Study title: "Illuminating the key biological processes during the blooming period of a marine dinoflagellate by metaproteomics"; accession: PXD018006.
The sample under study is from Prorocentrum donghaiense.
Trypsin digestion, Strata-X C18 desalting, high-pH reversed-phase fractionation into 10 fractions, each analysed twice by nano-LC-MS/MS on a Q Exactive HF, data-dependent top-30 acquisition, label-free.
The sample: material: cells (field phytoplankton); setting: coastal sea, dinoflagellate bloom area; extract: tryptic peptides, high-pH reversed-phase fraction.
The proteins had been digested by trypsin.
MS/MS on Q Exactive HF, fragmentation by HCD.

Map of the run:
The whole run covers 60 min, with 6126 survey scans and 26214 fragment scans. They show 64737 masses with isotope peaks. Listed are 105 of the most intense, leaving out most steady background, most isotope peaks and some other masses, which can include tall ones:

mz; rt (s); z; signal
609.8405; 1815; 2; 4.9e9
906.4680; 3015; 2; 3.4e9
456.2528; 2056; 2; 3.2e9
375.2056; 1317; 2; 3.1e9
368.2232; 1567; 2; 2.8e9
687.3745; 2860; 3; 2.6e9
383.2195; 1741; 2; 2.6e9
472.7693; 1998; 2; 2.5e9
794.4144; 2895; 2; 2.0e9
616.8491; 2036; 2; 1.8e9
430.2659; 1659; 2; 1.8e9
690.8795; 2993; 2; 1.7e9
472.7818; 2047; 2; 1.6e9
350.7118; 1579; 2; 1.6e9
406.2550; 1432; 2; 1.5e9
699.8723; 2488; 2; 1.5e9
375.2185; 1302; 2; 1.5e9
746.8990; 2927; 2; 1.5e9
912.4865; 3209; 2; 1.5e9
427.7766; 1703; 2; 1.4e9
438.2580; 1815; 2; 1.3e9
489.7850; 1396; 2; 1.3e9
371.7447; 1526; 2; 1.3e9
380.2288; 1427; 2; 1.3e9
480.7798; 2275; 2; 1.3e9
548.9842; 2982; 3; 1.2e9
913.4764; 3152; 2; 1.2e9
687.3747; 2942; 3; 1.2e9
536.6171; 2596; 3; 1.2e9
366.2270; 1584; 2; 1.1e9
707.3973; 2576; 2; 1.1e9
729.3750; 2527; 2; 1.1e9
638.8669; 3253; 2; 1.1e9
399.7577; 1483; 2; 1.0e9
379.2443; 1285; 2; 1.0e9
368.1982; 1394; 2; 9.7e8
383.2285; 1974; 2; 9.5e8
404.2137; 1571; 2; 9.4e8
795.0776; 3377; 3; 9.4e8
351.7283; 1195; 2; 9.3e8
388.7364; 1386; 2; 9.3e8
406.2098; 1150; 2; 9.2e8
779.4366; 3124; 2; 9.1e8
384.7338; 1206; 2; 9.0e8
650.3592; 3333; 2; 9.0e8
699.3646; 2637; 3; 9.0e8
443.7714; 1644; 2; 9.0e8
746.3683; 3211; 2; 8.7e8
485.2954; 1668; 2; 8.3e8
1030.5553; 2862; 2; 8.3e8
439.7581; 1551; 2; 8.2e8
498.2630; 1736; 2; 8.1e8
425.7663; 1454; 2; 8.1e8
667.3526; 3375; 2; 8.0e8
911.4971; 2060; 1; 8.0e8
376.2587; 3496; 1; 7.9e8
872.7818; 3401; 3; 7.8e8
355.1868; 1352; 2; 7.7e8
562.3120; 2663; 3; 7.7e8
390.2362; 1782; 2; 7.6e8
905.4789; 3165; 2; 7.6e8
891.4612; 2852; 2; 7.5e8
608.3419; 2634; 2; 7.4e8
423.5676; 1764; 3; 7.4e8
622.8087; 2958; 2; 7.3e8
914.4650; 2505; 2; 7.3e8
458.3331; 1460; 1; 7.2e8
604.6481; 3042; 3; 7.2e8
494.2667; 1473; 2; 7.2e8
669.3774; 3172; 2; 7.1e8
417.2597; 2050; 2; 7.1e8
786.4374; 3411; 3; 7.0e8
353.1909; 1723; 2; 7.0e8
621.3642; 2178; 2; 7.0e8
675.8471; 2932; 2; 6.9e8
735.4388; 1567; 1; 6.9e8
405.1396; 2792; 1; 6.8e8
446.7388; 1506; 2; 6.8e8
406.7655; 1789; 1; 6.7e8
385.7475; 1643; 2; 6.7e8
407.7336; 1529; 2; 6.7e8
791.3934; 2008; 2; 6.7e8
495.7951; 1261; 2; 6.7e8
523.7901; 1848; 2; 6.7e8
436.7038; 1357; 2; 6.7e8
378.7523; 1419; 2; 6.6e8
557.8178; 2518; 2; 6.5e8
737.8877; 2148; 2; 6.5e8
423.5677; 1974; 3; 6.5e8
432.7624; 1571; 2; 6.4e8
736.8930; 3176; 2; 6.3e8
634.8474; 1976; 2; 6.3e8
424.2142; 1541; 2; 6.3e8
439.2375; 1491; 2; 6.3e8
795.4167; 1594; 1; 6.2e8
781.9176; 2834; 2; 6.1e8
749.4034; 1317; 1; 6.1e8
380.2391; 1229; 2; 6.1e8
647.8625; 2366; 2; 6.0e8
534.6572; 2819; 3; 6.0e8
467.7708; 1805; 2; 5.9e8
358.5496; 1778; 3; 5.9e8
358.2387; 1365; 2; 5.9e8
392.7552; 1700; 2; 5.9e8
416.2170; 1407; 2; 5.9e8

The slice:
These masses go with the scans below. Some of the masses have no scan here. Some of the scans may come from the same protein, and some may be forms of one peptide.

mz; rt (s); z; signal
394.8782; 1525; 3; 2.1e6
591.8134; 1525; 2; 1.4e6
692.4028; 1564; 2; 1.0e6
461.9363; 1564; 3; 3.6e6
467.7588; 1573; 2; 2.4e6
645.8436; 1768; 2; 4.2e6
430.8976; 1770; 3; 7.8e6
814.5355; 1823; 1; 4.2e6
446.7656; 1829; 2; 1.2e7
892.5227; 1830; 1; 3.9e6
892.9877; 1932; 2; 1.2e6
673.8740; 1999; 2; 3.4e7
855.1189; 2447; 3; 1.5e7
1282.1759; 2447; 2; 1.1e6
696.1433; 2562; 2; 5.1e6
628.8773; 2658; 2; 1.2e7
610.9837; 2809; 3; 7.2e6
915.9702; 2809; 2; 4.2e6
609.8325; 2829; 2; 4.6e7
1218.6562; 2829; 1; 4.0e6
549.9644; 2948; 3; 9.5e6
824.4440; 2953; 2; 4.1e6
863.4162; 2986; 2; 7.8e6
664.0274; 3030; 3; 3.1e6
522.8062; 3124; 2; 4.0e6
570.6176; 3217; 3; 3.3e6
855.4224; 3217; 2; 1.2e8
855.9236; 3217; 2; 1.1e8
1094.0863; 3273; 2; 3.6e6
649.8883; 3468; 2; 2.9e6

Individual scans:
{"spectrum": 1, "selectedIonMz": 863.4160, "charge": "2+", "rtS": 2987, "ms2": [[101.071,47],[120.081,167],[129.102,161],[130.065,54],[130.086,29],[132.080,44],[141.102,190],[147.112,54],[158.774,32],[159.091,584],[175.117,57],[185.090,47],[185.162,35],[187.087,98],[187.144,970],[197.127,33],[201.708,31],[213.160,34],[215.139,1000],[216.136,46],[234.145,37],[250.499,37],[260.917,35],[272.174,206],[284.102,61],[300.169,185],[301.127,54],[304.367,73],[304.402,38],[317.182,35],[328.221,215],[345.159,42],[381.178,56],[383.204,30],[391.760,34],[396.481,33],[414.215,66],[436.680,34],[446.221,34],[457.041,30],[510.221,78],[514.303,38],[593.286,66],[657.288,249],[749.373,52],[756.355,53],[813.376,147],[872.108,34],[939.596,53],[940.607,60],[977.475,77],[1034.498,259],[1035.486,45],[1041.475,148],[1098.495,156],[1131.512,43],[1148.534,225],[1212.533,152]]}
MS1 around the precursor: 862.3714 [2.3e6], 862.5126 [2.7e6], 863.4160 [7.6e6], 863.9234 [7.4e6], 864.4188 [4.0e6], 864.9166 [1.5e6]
Call: TILWNGPMGVFEM(ox)SK
Est. probability: 99%
Protein: Phosphoglycerate kinase (PCOR1329_LOCUS60961, A0ABN9VWM9, Prorocentrum cordatum)
Annotation: {"imm(F)": 120.081, "y1-H2O": 129.102, "y1-NH3": 130.086, "y1": 147.112, "imm(W)": 159.091, "a2": 187.144, "b2-H2O": 197.127, "b2": 215.139, "y2-H2O": 216.136, "y2": 234.145, "int LW-CO": 272.174, "int LW": 300.169, "int WN": 301.127, "y3-CH4SO": 317.182, "b3": 328.221, "y3": 381.178, "int LWN": 414.215, "y4-CH4SO": 446.221, "y4": 510.221, "b4": 514.303, "y5-CH4SO": 593.286, "y5": 657.288, "y6": 756.355, "y7": 813.376, "y9-CH4SO": 977.475, "y10-CH4SO": 1034.498, "y9": 1041.475, "y10": 1098.495, "y11-CH4SO": 1148.534, "y11": 1212.533}

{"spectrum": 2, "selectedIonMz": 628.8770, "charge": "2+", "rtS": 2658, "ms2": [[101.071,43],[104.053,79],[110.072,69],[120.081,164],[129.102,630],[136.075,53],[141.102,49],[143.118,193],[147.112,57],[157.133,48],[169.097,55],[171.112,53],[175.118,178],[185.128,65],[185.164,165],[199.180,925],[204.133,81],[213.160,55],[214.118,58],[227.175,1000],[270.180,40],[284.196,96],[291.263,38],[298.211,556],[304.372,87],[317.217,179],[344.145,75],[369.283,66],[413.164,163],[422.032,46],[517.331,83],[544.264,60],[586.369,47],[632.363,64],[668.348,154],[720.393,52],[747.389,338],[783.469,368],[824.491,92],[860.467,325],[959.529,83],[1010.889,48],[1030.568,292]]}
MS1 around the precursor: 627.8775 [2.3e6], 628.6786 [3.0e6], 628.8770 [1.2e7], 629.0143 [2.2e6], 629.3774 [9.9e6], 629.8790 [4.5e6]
Call: ILAVLDN(deam)SLIGK
Est. probability: 99%
Protein: 14-3-3 domain-containing protein (PCOR1329_LOCUS65287, A0ABN9WB24, Prorocentrum cordatum)
Annotation: {"y1-H2O": 129.102, "int AV-CO": 143.118, "y1": 147.112, "int LA-CO": 157.133, "int AV": 171.112, "int LA": 185.128, "int VL-CO": 185.164, "a2": 199.180, "y2": 204.133, "int VL": 213.160, "b2": 227.175, "int LAV": 284.196, "b3": 298.211, "y3": 317.217, "int LDN(deam)": 344.145, "y5": 517.331, "y6": 632.363, "y7": 747.389, "y8": 860.467, "y9": 959.529, "y10": 1030.568}

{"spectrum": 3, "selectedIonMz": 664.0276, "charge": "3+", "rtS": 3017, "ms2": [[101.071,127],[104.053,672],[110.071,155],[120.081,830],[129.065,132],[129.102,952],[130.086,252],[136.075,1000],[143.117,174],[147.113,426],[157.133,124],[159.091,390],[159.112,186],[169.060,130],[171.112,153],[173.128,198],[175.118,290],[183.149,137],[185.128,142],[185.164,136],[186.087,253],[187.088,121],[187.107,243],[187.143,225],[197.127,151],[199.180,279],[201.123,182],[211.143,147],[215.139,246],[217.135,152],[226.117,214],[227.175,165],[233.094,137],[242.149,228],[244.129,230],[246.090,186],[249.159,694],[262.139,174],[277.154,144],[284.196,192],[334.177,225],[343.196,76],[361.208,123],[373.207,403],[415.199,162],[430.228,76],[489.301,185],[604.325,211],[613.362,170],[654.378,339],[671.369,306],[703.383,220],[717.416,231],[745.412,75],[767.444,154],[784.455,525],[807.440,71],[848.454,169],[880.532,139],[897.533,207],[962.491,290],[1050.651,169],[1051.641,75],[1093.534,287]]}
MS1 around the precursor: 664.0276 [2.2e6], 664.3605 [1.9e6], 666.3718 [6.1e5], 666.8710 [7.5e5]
Call: VSDKIQLIMNMLDKVDK
Est. probability: 99%
Protein: Phosphoglycerate kinase (PCOR1329_LOCUS60961, A0ABN9VWM9, Prorocentrum cordatum) (or a close relative)
Annotation: {"imm(Q)": 101.071, "imm(M)": 104.053, "y1-H2O": 129.102, "y1-NH3": 130.086, "y1": 147.113, "a2": 159.112, "b2": 187.107, "y2-H2O": 244.129, "y2": 262.139, "y3-H2O": 343.196, "y3": 361.208, "b4": 430.228, "y4": 489.301, "y5": 604.325, "b6": 671.369, "y6": 717.416, "b7": 784.455, "y7": 848.454, "b8": 897.533, "y8": 962.491, "y9": 1093.534}

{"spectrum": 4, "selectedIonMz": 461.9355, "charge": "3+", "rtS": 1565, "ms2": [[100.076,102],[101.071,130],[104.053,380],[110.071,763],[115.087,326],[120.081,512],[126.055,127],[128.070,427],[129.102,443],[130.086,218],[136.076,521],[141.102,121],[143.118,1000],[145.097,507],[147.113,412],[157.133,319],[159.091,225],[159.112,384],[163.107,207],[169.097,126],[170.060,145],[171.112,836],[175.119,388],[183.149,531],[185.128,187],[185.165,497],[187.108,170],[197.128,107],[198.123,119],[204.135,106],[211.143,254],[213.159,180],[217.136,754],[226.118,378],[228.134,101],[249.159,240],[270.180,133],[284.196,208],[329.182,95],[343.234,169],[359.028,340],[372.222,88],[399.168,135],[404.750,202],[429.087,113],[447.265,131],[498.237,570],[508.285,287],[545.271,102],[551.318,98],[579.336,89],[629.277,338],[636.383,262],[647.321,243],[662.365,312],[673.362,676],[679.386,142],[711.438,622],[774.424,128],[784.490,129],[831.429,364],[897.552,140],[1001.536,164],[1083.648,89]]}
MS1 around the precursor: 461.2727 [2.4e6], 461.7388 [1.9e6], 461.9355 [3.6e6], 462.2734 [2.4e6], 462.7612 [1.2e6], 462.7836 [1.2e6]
Call: AVLVGIGTPESGRK
Est. probability: 95%
Protein: VWFA domain-containing protein (PCOR1329_LOCUS41926, A0ABN9TU10, Prorocentrum cordatum)
Annotation: {"y1-H2O": 129.102, "y1-NH3": 130.086, "a2": 143.118, "y1": 147.113, "b2": 171.112, "int GIG": 228.134, "int LVG": 270.180, "b3": 284.196, "int GIGT": 329.182, "y4": 447.265, "y6": 673.362, "b8": 711.438, "y8": 831.429, "y10": 1001.536}

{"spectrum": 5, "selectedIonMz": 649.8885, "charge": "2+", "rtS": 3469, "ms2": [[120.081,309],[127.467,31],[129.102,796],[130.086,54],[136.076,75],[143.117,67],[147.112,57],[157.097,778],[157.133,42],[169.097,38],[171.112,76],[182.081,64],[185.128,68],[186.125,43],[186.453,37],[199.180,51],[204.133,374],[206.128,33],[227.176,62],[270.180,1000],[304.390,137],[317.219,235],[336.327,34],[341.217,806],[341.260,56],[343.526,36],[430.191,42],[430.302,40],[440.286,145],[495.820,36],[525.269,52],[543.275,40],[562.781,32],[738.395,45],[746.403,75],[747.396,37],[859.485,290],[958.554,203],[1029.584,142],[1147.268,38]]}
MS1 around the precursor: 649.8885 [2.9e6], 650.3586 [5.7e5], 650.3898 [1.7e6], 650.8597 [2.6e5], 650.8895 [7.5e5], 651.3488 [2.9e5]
Against scan 2, the neutral mass is about 42.02 Da heavier. Shared peaks include that scan's y1, y2 and y3.
Call: (carb)-ILAVLDNSLIGK
Est. probability: 90%
Protein: 14-3-3 domain-containing protein (PCOR1329_LOCUS65287, A0ABN9WB24, Prorocentrum cordatum)
Annotation: {"a1": 129.102, "y1-NH3": 130.086, "int AV-CO": 143.117, "y1": 147.112, "b1": 157.097, "int LA-CO": 157.133, "int AV": 171.112, "int LA": 185.128, "y2-H2O": 186.125, "int LI-CO": 199.180, "y2": 204.133, "int LI": 227.176, "b2": 270.180, "y3": 317.219, "b3": 341.217, "int LDNS": 430.191, "y4": 430.302, "b4": 440.286, "y7": 746.403, "y8": 859.485, "y9": 958.554, "y10": 1029.584}

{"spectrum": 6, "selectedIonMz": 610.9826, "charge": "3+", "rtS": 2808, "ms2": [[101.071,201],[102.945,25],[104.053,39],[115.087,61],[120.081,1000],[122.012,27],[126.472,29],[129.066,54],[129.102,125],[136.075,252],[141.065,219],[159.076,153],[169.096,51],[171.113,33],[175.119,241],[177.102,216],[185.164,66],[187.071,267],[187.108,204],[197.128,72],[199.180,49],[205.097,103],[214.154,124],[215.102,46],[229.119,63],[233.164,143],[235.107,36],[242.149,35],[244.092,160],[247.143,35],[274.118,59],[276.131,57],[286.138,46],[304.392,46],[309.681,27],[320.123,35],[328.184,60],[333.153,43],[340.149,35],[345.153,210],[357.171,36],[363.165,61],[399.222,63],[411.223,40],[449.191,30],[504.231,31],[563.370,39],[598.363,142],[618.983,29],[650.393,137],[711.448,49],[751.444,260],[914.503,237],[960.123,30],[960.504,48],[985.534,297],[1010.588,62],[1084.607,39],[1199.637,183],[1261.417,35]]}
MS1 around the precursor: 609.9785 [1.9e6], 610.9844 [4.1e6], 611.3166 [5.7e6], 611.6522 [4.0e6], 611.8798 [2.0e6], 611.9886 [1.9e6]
Call: ADGFQIDVAYTSFLKR
Est. probability: 99%
Protein: phosphoglycerate mutase (2,3-diphosphoglycerate-dependent) (PCOR1329_LOCUS19983, A0ABN9REB1, Prorocentrum cordatum)
Annotation: {"imm(Q)": 101.071, "imm(F)": 120.081, "imm(Y)": 136.075, "a2": 159.076, "int VA": 171.113, "y1": 175.119, "int GF-CO": 177.102, "b2": 187.071, "int DV-CO": 187.108, "int GF": 205.097, "int QI-CO": 214.154, "int DV": 215.102, "int ID": 229.119, "int AY": 235.107, "int QI": 242.149, "b3": 244.092, "int DVA": 286.138, "int DGF": 320.123, "int IDV": 328.184, "int GFQ": 333.153, "int IDVA": 399.222, "y4": 563.370, "y5": 650.393, "y6": 751.444, "y7": 914.503, "y8": 985.534, "y9": 1084.607, "y10": 1199.637}

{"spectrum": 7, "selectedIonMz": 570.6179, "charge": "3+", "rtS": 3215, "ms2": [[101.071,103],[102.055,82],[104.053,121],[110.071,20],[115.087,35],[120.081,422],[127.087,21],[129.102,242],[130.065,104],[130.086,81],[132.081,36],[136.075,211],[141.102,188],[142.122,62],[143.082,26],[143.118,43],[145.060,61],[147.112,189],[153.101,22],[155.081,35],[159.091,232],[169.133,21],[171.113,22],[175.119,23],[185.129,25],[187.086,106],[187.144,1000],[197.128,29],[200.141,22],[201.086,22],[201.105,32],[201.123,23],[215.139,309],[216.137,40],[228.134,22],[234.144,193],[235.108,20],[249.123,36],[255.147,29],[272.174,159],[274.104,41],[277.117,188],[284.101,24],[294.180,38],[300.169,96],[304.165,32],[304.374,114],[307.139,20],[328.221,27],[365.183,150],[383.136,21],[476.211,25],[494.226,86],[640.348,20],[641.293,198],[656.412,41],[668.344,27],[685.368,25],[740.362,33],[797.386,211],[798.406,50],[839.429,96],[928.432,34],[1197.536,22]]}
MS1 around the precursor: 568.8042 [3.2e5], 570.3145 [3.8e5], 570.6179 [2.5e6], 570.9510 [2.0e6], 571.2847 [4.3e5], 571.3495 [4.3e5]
Against scan 1, this peptide measures about 15.99 Da lighter. The peaks in common include scan 1's b2, b3, y1 and y2. Shifted by that mass: scan 1's y3 to 365.183, y4 to 494.226, y5 to 641.293, y6 to 740.362, y7 to 797.386.
Call: TILWNGPMGVFEMSK
Est. probability: 99%
Protein: Phosphoglycerate kinase (PCOR1329_LOCUS60961, A0ABN9VWM9, Prorocentrum cordatum)
Annotation: {"imm(E)": 102.055, "imm(M)": 104.053, "imm(F)": 120.081, "int GP-CO": 127.087, "y1-H2O": 129.102, "y1-NH3": 130.086, "y1": 147.112, "int GP": 155.081, "imm(W)": 159.091, "a2": 187.144, "b2-H2O": 197.128, "b2": 215.139, "y2-H2O": 216.137, "y2": 234.144, "int FE-CO": 249.123, "int LW-CO": 272.174, "int FE": 277.117, "int LW": 300.169, "int GVF": 304.165, "b3": 328.221, "y3": 365.183, "y4-H2O": 476.211, "y4": 494.226, "y5": 641.293, "b6-NH3": 668.344, "b6": 685.368, "y6": 740.362, "y7": 797.386, "y8": 928.432}

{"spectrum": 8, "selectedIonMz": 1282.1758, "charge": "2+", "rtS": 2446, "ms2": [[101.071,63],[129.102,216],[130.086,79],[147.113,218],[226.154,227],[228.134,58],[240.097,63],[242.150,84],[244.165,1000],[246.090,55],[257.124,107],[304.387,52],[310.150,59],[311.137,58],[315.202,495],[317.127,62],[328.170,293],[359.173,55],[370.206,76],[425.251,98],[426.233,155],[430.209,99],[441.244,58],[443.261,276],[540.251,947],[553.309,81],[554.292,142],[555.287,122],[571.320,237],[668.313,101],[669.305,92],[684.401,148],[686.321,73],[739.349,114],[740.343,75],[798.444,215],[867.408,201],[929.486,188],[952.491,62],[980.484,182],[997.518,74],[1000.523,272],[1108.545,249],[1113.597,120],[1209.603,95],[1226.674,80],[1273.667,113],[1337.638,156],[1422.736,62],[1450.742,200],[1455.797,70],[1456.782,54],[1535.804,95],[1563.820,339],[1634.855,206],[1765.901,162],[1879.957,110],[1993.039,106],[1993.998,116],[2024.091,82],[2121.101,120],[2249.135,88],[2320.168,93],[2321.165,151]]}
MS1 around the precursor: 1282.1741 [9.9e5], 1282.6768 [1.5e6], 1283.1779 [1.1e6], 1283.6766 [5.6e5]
Call: GNRPDQAQLQTQLLAMNLQQAPK
Est. probability: 99%
Protein: Clathrin heavy chain (PCOR1329_LOCUS22680, A0ABN9RQ16, Prorocentrum cordatum)
Annotation: {"imm(Q)": 101.071, "y1-H2O": 129.102, "y1-NH3": 130.086, "y1": 147.113, "y2-H2O": 226.154, "int NL": 228.134, "int QL": 242.150, "y2": 244.165, "int MN": 246.090, "int QQ": 257.124, "y3": 315.202, "int AMN": 317.127, "b3": 328.170, "int MNL": 359.173, "int QLQ": 370.206, "y4-H2O": 425.251, "y4-NH3": 426.233, "int LAMN": 430.209, "int QAQL": 441.244, "y4": 443.261, "b5": 540.251, "y5-NH3": 554.292, "y5": 571.320, "b6": 668.313, "y6": 684.401, "b7": 739.349, "y7": 798.444, "b8": 867.408, "y8": 929.486, "a9": 952.491, "b9": 980.484, "y9": 1000.523, "b10": 1108.545, "y10": 1113.597, "b11": 1209.603, "y11": 1226.674, "precursor-NH3(2+)": 1273.667, "b12": 1337.638, "a13": 1422.736, "b13": 1450.742, "y13": 1455.797, "b14": 1563.820, "b15": 1634.855, "b16": 1765.901, "b17": 1879.957, "b18": 1993.039, "y18": 2024.091, "b19": 2121.101, "b20": 2249.135, "b21": 2320.168, "b21 13C": 2321.165}

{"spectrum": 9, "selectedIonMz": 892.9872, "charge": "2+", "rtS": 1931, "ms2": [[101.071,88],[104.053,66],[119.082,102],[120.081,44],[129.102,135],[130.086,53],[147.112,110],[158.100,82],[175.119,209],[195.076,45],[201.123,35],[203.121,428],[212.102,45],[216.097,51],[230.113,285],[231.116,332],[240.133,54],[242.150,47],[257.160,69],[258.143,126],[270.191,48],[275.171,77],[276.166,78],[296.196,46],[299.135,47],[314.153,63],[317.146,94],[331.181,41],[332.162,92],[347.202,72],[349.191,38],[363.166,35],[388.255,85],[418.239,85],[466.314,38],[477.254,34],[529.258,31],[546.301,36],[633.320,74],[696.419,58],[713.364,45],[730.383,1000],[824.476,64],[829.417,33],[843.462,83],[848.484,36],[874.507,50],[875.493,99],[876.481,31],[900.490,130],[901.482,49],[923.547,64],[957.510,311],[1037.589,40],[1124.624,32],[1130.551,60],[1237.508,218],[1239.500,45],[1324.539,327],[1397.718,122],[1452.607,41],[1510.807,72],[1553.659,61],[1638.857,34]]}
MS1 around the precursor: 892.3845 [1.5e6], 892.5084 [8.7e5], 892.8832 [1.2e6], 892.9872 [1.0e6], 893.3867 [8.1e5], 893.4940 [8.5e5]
Call: unassigned

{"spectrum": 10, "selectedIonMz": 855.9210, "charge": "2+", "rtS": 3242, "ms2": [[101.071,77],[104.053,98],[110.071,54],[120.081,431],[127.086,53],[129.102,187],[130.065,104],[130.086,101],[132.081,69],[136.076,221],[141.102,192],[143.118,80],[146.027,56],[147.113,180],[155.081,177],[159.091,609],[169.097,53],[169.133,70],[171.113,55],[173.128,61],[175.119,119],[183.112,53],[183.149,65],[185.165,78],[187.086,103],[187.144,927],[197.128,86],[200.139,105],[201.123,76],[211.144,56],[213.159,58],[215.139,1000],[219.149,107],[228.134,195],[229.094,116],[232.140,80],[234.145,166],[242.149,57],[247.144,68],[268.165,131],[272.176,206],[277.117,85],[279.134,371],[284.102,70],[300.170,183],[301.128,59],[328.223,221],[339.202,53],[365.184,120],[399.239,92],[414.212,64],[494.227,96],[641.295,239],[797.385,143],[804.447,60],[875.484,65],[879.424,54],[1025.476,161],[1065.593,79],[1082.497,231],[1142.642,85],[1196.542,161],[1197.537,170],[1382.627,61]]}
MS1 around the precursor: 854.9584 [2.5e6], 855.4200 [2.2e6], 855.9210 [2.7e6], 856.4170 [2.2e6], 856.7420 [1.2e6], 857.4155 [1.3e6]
Call: TILWNGPMGVFEMSK selected as M+1
Est. probability: 95%
Protein: Phosphoglycerate kinase (PCOR1329_LOCUS60961, A0ABN9VWM9, Prorocentrum cordatum)
Annotation: {"imm(M)": 104.053, "imm(F)": 120.081, "int GP-CO": 127.086, "y1-H2O": 129.102, "y1-NH3": 130.086, "y1": 147.113, "int GP": 155.081, "imm(W)": 159.091, "a2": 187.144, "b2-H2O": 197.128, "b2": 215.139, "int VF-CO": 219.149, "y2": 234.145, "int VF": 247.144, "int LW-CO": 272.176, "int FE": 277.117, "int LW": 300.170, "int WN": 301.128, "b3": 328.223, "y3": 365.184, "int LWN": 414.212, "y4": 494.227, "y5": 641.295, "y7": 797.385, "y9": 1025.476, "y10": 1082.497, "y11": 1196.542, "y11 13C": 1197.537, "y12": 1382.627}

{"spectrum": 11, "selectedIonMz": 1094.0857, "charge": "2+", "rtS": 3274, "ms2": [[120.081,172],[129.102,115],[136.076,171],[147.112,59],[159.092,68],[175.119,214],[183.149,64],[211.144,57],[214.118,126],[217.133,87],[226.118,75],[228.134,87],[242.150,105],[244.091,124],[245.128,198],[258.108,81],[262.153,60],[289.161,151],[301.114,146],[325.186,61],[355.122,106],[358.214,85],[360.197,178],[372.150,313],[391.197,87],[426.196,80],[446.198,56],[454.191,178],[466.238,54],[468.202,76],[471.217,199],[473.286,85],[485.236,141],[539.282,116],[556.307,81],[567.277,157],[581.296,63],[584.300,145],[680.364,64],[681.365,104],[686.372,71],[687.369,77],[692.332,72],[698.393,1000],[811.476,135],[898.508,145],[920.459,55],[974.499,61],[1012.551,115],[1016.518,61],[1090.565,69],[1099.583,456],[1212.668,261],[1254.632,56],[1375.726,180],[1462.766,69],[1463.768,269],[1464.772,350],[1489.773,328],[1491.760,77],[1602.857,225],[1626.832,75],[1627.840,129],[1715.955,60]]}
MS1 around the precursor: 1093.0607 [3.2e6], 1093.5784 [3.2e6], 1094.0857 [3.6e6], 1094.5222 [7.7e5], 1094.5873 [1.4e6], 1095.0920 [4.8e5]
Call: VNEGAIINYISNSLPQLANR selected as M+1
Est. probability: 99%
Protein: Clathrin heavy chain (PCOR1329_LOCUS22680, A0ABN9RQ16, Prorocentrum cordatum)
Annotation: {"imm(Y)": 136.076, "y1": 175.119, "int LP-CO": 183.149, "int LP": 211.144, "b2": 214.118, "int PQ": 226.118, "int IN": 228.134, "int QL": 242.150, "int NE": 244.091, "int EGA": 258.108, "y2": 289.161, "int NEG": 301.114, "y3": 360.197, "int NEGA": 372.150, "int INY": 391.197, "b5-NH3": 454.191, "b5": 471.217, "y4": 473.286, "a6": 556.307, "b6-NH3": 567.277, "b6": 584.300, "b7-NH3": 680.364, "y6-NH3": 681.365, "y6": 698.393, "y7": 811.476, "y8": 898.508, "b9": 974.499, "y9": 1012.551, "y10": 1099.583, "y11": 1212.668, "y12": 1375.726, "y13": 1489.773, "y14": 1602.857, "y15": 1715.955}

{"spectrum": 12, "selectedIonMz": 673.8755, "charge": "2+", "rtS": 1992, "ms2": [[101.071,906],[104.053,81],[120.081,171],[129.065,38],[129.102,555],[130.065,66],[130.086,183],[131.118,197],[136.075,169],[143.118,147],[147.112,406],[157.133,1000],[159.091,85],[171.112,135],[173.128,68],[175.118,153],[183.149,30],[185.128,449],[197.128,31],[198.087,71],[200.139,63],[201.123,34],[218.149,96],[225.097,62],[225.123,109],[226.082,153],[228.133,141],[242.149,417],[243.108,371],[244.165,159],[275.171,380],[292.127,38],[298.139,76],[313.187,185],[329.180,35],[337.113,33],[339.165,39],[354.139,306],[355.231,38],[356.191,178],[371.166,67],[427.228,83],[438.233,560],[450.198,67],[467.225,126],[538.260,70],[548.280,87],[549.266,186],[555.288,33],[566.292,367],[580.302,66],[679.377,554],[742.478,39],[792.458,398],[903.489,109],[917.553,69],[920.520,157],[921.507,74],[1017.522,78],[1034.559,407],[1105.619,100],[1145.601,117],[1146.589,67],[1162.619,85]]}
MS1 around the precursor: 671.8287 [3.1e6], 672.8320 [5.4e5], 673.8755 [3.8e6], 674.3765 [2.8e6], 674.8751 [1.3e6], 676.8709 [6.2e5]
Call: ALQNQLLQYGAK
Est. probability: 99%
Protein: Alpha-soluble NSF attachment protein (PCOR1329_LOCUS26040, A0ABN9S4Z8, Prorocentrum cordatum)
Annotation: {"imm(Q)": 101.071, "int GA": 129.065, "y1-H2O": 129.102, "y1-NH3": 130.086, "imm(Y)": 136.075, "y1": 147.112, "a2": 157.133, "b2": 185.128, "y2-H2O": 200.139, "y2-NH3": 201.123, "y2": 218.149, "int LQ": 242.149, "int QN": 243.108, "y3": 275.171, "int QY": 292.127, "b3": 313.187, "int QLL": 355.231, "int LQN": 356.191, "int QNQ": 371.166, "b4": 427.228, "y4": 438.233, "b5-NH3": 538.260, "y5-NH3": 549.266, "b5": 555.288, "y5": 566.292, "y6": 679.377, "y7": 792.458, "y8-NH3": 903.489, "y8": 920.520, "y9": 1034.559, "y10-NH3": 1145.601, "y10": 1162.619}

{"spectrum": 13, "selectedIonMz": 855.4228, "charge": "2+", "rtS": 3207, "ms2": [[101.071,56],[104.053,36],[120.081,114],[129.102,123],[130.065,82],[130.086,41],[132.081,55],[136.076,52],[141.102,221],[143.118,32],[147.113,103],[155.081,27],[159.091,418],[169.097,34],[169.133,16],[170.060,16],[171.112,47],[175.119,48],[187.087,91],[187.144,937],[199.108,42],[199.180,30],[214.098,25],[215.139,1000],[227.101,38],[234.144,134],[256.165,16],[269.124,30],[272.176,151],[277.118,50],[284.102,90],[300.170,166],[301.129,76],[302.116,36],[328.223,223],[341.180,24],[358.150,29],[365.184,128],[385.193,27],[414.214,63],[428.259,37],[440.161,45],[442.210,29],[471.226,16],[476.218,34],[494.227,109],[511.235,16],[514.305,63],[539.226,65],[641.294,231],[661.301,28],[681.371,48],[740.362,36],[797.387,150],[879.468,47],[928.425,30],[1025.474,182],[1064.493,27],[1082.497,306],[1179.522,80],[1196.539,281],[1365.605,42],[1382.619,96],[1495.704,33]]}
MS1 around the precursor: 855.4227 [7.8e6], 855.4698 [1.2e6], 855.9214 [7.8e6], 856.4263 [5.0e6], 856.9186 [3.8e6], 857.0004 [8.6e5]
The same neutral mass as scan 7, in a different charge state and at about the same time. Recurring here: scan 7's y1, y2, y3, y4, y5, y6, y7 and y8.
Call: TILWNGPMGVFEMSK
Est. probability: 99%
Protein: Phosphoglycerate kinase (PCOR1329_LOCUS60961, A0ABN9VWM9, Prorocentrum cordatum)
Annotation: {"imm(M)": 104.053, "imm(F)": 120.081, "y1-H2O": 129.102, "y1-NH3": 130.086, "y1": 147.113, "int GP": 155.081, "imm(W)": 159.091, "a2": 187.144, "b2": 215.139, "y2": 234.144, "int NGP": 269.124, "int LW-CO": 272.176, "int FE": 277.118, "int LW": 300.170, "int WN": 301.129, "b3": 328.223, "int WNG": 358.150, "y3": 365.184, "int LWN": 414.214, "y4-H2O": 476.218, "y4": 494.227, "b4": 514.305, "y5": 641.294, "int PMGVFE": 661.301, "y6": 740.362, "y7": 797.387, "y8": 928.425, "y9": 1025.474, "y10-H2O": 1064.493, "y10": 1082.497, "y11-NH3": 1179.522, "y11": 1196.539, "y12-NH3": 1365.605, "y12": 1382.619, "y13": 1495.704}

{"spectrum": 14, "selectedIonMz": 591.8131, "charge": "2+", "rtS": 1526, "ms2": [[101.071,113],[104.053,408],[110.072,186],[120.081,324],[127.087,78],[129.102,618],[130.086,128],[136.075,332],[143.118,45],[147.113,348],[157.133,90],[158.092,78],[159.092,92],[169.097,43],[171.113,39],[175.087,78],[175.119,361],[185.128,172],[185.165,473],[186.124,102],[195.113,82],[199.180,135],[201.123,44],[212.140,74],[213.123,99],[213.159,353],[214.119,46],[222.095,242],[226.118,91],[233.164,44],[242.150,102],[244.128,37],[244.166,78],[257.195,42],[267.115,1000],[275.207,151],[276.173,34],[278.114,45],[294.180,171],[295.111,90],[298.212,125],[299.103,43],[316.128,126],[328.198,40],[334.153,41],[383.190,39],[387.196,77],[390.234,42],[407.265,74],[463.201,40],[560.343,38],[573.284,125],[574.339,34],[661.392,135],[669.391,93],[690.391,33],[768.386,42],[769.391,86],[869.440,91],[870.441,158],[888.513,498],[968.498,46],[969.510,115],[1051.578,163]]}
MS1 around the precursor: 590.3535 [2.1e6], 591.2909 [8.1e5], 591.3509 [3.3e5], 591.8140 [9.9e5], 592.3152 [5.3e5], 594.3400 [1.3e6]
Call: MYGGLTGLDKK
Est. probability: 99%
Protein: phosphoglycerate mutase (2,3-diphosphoglycerate-dependent) (PCOR1329_LOCUS19983, A0ABN9REB1, Prorocentrum cordatum)
Annotation: {"imm(M)": 104.053, "y1-H2O": 129.102, "y1-NH3": 130.086, "imm(Y)": 136.075, "y1": 147.113, "y2-H2O": 257.195, "a2": 267.115, "y2": 275.207, "int YGG": 278.114, "b2": 295.111, "y3": 390.234, "y5": 560.343, "y6": 661.392, "y9": 888.513, "y10": 1051.578}

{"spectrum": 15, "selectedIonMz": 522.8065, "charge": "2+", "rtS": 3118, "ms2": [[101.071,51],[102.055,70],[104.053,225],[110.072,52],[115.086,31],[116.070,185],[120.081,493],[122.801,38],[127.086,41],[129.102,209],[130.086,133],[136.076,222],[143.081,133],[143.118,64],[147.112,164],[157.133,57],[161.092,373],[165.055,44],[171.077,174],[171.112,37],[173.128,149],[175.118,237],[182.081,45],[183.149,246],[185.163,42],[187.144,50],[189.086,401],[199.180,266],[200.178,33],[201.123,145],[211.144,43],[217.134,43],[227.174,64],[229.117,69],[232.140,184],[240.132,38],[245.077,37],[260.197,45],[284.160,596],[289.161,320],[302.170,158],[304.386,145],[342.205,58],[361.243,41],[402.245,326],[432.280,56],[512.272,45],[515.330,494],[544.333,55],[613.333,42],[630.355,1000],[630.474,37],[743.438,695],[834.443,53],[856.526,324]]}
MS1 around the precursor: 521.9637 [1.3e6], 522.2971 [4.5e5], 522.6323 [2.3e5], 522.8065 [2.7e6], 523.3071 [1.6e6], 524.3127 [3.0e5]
Call: TSLLDLLGGR
Est. probability: 99%
Protein: ABC transporter domain-containing protein (PCOR1329_LOCUS18120, A0ABN9RAS7, Prorocentrum cordatum)
Annotation: {"int LG-CO": 143.118, "a2": 161.092, "b2-H2O": 171.077, "int LG": 171.112, "int SL-CO": 173.128, "y1": 175.118, "b2": 189.086, "int LL-CO": 199.180, "int SL": 201.123, "int LL": 227.174, "int LD": 229.117, "y2": 232.140, "b3-H2O": 284.160, "y3": 289.161, "b3": 302.170, "y4": 402.245, "b5-H2O": 512.272, "y5": 515.330, "y6-NH3": 613.333, "y6": 630.355, "y7": 743.438, "y8": 856.526}

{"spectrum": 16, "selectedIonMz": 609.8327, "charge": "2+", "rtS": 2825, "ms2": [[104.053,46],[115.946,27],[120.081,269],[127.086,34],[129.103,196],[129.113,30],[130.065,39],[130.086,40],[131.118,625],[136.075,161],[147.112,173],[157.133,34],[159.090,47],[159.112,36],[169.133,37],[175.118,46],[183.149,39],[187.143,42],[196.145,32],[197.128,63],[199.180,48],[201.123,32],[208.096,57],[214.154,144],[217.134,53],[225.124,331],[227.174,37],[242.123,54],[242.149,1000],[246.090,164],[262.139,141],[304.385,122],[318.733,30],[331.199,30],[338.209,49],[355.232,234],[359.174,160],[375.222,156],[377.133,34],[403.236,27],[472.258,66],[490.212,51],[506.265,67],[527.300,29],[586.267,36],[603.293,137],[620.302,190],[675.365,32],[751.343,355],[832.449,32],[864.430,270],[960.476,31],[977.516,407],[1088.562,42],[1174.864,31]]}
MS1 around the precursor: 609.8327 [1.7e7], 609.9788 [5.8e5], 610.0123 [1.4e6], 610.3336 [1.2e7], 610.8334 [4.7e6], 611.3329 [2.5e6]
Call: IQLIMNMLDK
Est. probability: 99%
Protein: Phosphoglycerate kinase (PCOR1329_LOCUS60961, A0ABN9VWM9, Prorocentrum cordatum)
Annotation: {"imm(M)": 104.053, "y1-H2O": 129.103, "y1-NH3": 130.086, "y1": 147.112, "int LI-CO": 199.180, "a2": 214.154, "b2-NH3": 225.124, "int LI": 227.174, "b2": 242.149, "int MN": 246.090, "y2": 262.139, "b3-NH3": 338.209, "b3": 355.232, "int IMN": 359.174, "y3": 375.222, "int LIMN": 472.258, "int IMNM": 490.212, "y4": 506.265, "y5": 620.302, "y6": 751.343, "y7": 864.430, "y8-NH3": 960.476, "y8": 977.516}

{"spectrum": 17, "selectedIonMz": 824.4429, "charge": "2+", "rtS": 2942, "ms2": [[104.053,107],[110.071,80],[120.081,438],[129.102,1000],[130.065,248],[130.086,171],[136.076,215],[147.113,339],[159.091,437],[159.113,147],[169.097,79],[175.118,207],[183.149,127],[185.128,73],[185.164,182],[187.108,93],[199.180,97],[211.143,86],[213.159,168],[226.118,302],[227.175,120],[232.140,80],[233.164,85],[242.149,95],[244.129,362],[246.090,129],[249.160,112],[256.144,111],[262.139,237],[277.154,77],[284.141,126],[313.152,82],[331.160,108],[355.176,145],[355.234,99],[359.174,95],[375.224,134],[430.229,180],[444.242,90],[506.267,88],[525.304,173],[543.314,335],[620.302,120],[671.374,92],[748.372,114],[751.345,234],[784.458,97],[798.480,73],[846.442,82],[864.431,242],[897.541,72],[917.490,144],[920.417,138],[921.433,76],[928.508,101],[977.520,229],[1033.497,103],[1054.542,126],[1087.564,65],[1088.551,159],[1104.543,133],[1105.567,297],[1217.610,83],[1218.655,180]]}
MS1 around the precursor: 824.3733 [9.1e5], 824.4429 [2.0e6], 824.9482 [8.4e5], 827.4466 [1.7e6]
Compared with scan 3, the neutral mass is about 342.19 Da lighter. The peaks in common include scan 3's b2, b4, b6, b7, b8, y1 and y2. Shifted by that mass: scan 3's y6 to 375.224 (y3 here), y7 to 506.267 (y4 here), y8 to 620.302 (y5 here), y9 to 751.345 (y6 here).
Call: VSDKIQLIMNMLDK
Est. probability: 99%
Protein: Phosphoglycerate kinase (PCOR1329_LOCUS60961, A0ABN9VWM9, Prorocentrum cordatum)
Annotation: {"imm(M)": 104.053, "y1-H2O": 129.102, "y1-NH3": 130.086, "y1": 147.113, "a2": 159.113, "b2-H2O": 169.097, "b2": 187.108, "y2-H2O": 244.129, "y2": 262.139, "int SDK-H2O": 313.152, "int SDK": 331.160, "int IQL": 355.234, "int IMN": 359.174, "y3": 375.224, "b4": 430.229, "y4": 506.267, "b5-H2O": 525.304, "b5": 543.314, "y5": 620.302, "b6": 671.374, "y6": 751.345, "b7": 784.458, "y7": 864.431, "b8": 897.541, "y8": 977.520, "y9-H2O": 1087.564, "y9-NH3": 1088.551, "y9": 1105.567, "y10": 1218.655}

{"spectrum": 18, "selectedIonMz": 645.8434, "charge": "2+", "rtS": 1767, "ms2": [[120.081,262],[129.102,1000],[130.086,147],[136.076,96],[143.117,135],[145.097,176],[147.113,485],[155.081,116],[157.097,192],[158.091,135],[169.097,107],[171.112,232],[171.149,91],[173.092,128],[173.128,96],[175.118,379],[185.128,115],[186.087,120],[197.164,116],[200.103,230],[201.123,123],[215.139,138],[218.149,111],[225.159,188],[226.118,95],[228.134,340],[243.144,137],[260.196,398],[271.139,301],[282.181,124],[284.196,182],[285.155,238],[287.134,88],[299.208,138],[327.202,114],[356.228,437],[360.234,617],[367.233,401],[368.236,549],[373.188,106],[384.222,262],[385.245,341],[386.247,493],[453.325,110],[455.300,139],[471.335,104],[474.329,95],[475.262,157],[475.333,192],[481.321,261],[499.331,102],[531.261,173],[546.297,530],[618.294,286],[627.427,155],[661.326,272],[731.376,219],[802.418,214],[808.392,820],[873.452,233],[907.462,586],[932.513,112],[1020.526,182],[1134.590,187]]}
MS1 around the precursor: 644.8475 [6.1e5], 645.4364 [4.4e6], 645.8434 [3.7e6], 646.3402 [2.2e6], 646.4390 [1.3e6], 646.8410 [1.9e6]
Call: GVGGLVFDAN(deam)GKR
Est. probability: 99%
Protein: FAD-dependent oxidoreductase 2 FAD-binding domain-containing protein (PCOR1329_LOCUS82335, A0ABN9Y4N9, Prorocentrum cordatum)
Annotation: {"imm(F)": 120.081, "a2": 129.102, "b2": 157.097, "y1-NH3": 158.091, "y1": 175.118, "int GGL": 228.134, "a4": 243.144, "b4": 271.139, "int VGGL": 327.202, "a5": 356.228, "y3": 360.234, "b5": 384.222, "y4": 475.262, "y5": 546.297, "y6": 661.326, "y7": 808.392, "y8": 907.462, "y11": 1134.590}

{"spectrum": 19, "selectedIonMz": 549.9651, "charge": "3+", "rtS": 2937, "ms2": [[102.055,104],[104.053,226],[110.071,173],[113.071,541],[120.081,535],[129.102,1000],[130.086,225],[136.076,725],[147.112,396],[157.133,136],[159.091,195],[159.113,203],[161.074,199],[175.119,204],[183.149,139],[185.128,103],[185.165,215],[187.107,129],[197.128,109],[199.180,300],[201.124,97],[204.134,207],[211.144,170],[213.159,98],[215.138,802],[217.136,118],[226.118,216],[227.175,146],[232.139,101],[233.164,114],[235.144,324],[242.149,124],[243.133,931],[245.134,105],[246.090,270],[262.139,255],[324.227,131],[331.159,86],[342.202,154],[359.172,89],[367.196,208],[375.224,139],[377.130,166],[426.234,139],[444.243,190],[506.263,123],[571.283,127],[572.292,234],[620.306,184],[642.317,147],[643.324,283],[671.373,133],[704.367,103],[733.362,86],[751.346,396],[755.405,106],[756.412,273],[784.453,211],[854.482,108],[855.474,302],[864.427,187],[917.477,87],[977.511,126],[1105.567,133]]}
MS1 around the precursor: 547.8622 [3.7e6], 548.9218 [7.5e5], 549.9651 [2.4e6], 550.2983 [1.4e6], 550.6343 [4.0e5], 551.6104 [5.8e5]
Same neutral mass as scan 17, at another charge and at about the same time. The peaks in common include that scan's y2, y3, y4, y5, y6, y7, y8 and y9.
Call: VSDKIQLIMNMLDK
Est. probability: 99%
Protein: Phosphoglycerate kinase (PCOR1329_LOCUS60961, A0ABN9VWM9, Prorocentrum cordatum)
Annotation: {"imm(M)": 104.053, "y1-H2O": 129.102, "y1-NH3": 130.086, "y1": 147.112, "a2": 159.113, "b2": 187.107, "y2": 262.139, "int SDK": 331.159, "int IMN": 359.172, "y3": 375.224, "int MNM": 377.130, "int SDKI": 444.243, "y4": 506.263, "y5": 620.306, "b6": 671.373, "y6": 751.346, "b7": 784.453, "y7": 864.427, "y8": 977.511, "y9": 1105.567}

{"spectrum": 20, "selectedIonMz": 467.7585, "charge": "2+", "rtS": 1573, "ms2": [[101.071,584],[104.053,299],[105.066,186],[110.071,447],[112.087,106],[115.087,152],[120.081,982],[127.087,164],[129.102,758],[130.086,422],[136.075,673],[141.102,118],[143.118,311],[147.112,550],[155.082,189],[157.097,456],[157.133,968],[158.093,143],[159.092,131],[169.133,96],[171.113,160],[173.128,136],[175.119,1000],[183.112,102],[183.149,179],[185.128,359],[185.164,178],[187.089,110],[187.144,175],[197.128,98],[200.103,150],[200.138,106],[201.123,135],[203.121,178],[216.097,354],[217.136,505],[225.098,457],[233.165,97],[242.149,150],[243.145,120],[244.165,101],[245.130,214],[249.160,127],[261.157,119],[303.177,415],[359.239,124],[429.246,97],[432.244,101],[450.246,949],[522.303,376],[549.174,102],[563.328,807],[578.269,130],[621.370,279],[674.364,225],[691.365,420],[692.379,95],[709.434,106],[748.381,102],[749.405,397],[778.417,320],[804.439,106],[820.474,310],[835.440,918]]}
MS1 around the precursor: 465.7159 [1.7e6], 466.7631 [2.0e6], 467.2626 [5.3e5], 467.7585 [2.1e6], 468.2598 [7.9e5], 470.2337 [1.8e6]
Call: VGSQIFGAR
Est. probability: 99%
Protein: Pyridoxal phosphate homeostasis protein (PCOR1329_LOCUS11559, A0ABN9QFW7, Prorocentrum cordatum)
Annotation: {"imm(Q)": 101.071, "imm(R-NH3)": 112.087, "imm(F)": 120.081, "a2": 129.102, "b2": 157.097, "y1-NH3": 158.093, "y1": 175.119, "y3": 303.177, "y4": 450.246, "y5": 563.328, "y6-NH3": 674.364, "y7": 778.417, "y8": 835.440}

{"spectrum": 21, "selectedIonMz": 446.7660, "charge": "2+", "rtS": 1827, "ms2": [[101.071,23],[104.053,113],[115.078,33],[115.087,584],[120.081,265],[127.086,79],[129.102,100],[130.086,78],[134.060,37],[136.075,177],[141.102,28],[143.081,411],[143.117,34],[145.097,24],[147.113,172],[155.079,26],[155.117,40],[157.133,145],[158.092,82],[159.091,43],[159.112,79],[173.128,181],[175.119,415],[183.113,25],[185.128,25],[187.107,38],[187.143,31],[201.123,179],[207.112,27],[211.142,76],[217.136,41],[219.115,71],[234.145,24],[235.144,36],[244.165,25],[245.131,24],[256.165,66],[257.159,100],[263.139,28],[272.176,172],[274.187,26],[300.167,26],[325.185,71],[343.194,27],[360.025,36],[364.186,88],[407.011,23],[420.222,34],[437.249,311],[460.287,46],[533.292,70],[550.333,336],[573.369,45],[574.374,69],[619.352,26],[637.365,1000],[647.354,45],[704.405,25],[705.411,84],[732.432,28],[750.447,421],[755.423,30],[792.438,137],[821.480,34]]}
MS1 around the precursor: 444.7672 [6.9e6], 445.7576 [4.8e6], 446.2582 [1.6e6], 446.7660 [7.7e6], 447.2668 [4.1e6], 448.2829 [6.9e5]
Call: AALSIYVR
Est. probability: 99%
Protein: Clathrin heavy chain (PCOR1329_LOCUS22680, A0ABN9RQ16, Prorocentrum cordatum)
Annotation: {"a2": 115.087, "imm(Y)": 136.075, "b2": 143.081, "int AL-CO": 157.133, "y1-NH3": 158.092, "int LS-CO": 173.128, "y1": 175.119, "int LS-H2O": 183.113, "int AL": 185.128, "int LS": 201.123, "int YV-CO": 235.144, "b3": 256.165, "y2-NH3": 257.159, "int YV": 263.139, "y2": 274.187, "b4-H2O": 325.185, "b4": 343.194, "int SIY": 364.186, "y3-NH3": 420.222, "y3": 437.249, "y4": 550.333, "y5": 637.365, "y6-H2O": 732.432, "y6": 750.447, "y7": 821.480}

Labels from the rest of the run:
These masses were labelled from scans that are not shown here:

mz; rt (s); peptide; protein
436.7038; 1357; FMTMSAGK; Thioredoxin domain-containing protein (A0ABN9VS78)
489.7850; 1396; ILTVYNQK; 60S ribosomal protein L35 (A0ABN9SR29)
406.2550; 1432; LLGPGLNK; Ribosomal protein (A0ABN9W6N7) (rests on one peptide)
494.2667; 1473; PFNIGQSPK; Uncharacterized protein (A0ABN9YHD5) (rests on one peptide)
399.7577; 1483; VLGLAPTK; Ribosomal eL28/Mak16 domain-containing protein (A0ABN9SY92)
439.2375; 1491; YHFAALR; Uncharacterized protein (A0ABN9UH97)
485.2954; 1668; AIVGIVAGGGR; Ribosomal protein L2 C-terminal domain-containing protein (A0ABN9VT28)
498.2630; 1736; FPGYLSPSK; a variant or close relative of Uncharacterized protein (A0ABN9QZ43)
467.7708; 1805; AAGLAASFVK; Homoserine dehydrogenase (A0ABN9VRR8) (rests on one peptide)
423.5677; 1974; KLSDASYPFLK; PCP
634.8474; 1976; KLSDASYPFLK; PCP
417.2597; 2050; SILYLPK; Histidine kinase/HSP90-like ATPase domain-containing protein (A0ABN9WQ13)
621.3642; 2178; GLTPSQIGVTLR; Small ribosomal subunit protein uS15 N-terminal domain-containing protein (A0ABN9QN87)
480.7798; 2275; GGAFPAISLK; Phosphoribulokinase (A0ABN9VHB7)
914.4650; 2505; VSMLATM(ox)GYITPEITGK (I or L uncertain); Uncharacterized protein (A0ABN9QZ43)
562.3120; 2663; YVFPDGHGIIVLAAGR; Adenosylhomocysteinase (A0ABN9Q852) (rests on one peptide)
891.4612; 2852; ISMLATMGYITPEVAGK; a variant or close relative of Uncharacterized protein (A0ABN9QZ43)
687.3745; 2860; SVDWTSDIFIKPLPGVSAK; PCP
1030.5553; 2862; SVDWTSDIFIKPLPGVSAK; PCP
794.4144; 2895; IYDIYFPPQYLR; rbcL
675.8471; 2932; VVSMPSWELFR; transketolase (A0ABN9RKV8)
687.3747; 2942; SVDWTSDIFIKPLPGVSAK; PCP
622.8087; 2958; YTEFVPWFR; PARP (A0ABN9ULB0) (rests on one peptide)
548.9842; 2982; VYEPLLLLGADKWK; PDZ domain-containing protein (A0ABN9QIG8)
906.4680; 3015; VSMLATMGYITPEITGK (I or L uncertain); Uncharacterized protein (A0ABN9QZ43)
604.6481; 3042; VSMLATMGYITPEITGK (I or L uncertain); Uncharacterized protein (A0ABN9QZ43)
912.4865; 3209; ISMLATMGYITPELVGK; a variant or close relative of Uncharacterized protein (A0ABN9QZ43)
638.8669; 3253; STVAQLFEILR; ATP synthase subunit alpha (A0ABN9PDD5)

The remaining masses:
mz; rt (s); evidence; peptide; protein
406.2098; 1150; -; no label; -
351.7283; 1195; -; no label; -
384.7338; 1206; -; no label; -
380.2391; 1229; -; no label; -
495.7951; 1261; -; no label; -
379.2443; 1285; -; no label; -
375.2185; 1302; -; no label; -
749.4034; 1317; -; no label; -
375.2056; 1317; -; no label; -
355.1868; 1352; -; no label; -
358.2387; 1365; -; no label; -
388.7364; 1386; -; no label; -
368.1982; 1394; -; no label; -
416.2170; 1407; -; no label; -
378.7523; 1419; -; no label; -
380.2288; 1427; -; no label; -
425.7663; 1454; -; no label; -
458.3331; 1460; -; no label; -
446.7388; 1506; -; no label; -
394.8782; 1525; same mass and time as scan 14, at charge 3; MYGGLTGLDKK; phosphoglycerate mutase (2,3-diphosphoglycerate-dependent) (A0ABN9REB1)
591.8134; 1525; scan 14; MYGGLTGLDKK; phosphoglycerate mutase (2,3-diphosphoglycerate-dependent) (A0ABN9REB1)
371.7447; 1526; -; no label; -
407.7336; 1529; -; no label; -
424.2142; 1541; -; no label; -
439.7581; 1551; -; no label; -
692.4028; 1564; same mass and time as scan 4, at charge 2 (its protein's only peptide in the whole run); AVLVGIGTPESGRK; VWFA domain-containing protein (A0ABN9TU10) (rests on one peptide)
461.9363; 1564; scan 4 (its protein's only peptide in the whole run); AVLVGIGTPESGRK; VWFA domain-containing protein (A0ABN9TU10) (rests on one peptide)
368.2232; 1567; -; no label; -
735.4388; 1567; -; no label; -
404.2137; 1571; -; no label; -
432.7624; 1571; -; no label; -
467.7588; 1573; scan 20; VGSQIFGAR; Pyridoxal phosphate homeostasis protein (A0ABN9QFW7)
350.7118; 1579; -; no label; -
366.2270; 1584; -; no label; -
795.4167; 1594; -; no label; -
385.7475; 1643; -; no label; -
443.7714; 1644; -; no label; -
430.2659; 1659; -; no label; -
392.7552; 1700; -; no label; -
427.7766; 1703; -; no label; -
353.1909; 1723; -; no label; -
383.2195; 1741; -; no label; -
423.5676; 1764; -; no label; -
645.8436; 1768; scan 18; GVGGLVFDAN(deam)GKR; FAD-dependent oxidoreductase 2 FAD-binding domain-containing protein (A0ABN9Y4N9)
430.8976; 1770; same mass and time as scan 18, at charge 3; GVGGLVFDAN(deam)GKR; FAD-dependent oxidoreductase 2 FAD-binding domain-containing protein (A0ABN9Y4N9)
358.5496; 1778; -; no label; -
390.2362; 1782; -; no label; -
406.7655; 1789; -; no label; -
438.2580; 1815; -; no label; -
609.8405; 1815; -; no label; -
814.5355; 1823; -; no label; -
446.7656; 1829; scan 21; AALSIYVR; Clathrin heavy chain (A0ABN9RQ16)
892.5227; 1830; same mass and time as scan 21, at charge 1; AALSIYVR; Clathrin heavy chain (A0ABN9RQ16)
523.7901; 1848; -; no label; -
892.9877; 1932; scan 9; no label; -
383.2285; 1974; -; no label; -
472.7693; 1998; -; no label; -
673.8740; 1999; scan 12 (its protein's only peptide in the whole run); ALQNQLLQYGAK; Alpha-soluble NSF attachment protein (A0ABN9S4Z8) (rests on one peptide)
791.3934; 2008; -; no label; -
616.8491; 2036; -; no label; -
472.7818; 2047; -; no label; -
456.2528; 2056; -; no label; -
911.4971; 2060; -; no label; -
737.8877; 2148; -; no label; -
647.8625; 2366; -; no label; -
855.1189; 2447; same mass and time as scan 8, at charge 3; GNRPDQAQLQTQLLAMNLQQAPK; Clathrin heavy chain (A0ABN9RQ16)
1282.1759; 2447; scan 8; GNRPDQAQLQTQLLAMNLQQAPK; Clathrin heavy chain (A0ABN9RQ16)
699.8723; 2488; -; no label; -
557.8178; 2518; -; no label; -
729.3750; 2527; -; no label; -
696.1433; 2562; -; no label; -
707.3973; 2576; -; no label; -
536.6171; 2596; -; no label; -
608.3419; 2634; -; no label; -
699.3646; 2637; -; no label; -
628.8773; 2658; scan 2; ILAVLDN(deam)SLIGK; 14-3-3 domain-containing protein (A0ABN9WB24)
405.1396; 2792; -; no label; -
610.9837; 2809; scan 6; ADGFQIDVAYTSFLKR; phosphoglycerate mutase (2,3-diphosphoglycerate-dependent) (A0ABN9REB1)
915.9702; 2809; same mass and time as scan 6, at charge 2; ADGFQIDVAYTSFLKR; phosphoglycerate mutase (2,3-diphosphoglycerate-dependent) (A0ABN9REB1)
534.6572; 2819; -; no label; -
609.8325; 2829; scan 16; IQLIMNMLDK; Phosphoglycerate kinase (A0ABN9VWM9)
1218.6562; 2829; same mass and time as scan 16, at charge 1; IQLIMNMLDK; Phosphoglycerate kinase (A0ABN9VWM9)
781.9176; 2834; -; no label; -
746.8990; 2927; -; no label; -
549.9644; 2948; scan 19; VSDKIQLIMNMLDK; Phosphoglycerate kinase (A0ABN9VWM9)
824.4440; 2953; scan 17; VSDKIQLIMNMLDK; Phosphoglycerate kinase (A0ABN9VWM9)
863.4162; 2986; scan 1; TILWNGPMGVFEM(ox)SK; Phosphoglycerate kinase (A0ABN9VWM9)
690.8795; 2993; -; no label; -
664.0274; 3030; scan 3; VSDKIQLIMNMLDKVDK; Phosphoglycerate kinase (A0ABN9VWM9) (or a close relative)
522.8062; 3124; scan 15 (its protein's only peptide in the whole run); TSLLDLLGGR; ABC transporter domain-containing protein (A0ABN9RAS7) (rests on one peptide)
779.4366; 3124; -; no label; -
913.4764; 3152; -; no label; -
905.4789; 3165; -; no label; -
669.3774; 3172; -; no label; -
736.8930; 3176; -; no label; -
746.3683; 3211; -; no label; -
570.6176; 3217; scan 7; TILWNGPMGVFEMSK; Phosphoglycerate kinase (A0ABN9VWM9)
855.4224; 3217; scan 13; TILWNGPMGVFEMSK; Phosphoglycerate kinase (A0ABN9VWM9)
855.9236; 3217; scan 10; TILWNGPMGVFEMSK selected as M+1; Phosphoglycerate kinase (A0ABN9VWM9)
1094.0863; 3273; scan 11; VNEGAIINYISNSLPQLANR selected as M+1; Clathrin heavy chain (A0ABN9RQ16)
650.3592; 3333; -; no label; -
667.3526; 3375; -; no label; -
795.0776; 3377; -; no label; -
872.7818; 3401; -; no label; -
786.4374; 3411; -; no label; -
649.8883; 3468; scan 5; (carb)-ILAVLDNSLIGK; 14-3-3 domain-containing protein (A0ABN9WB24)
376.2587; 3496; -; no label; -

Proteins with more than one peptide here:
- Scans 1, 3, 7, 10, 13, 16, 17 and 19: 4 peptides of Phosphoglycerate kinase (PCOR1329_LOCUS60961, A0ABN9VWM9, Prorocentrum cordatum). These scans cover residues 245-261 and 361-375 of its 458 residues. 1 of the peptides could also come from a close relative.
- Scans 6 and 14: 2 peptides of phosphoglycerate mutase (2,3-diphosphoglycerate-dependent) (PCOR1329_LOCUS19983, A0ABN9REB1, Prorocentrum cordatum). These scans cover residues 8-23 and 52-62 of its 143 residues.
- Scans 8, 11 and 21: 3 peptides of Clathrin heavy chain (PCOR1329_LOCUS22680, A0ABN9RQ16, Prorocentrum cordatum). These scans cover residues 343-362, 492-499 and 591-613 of its 985 residues.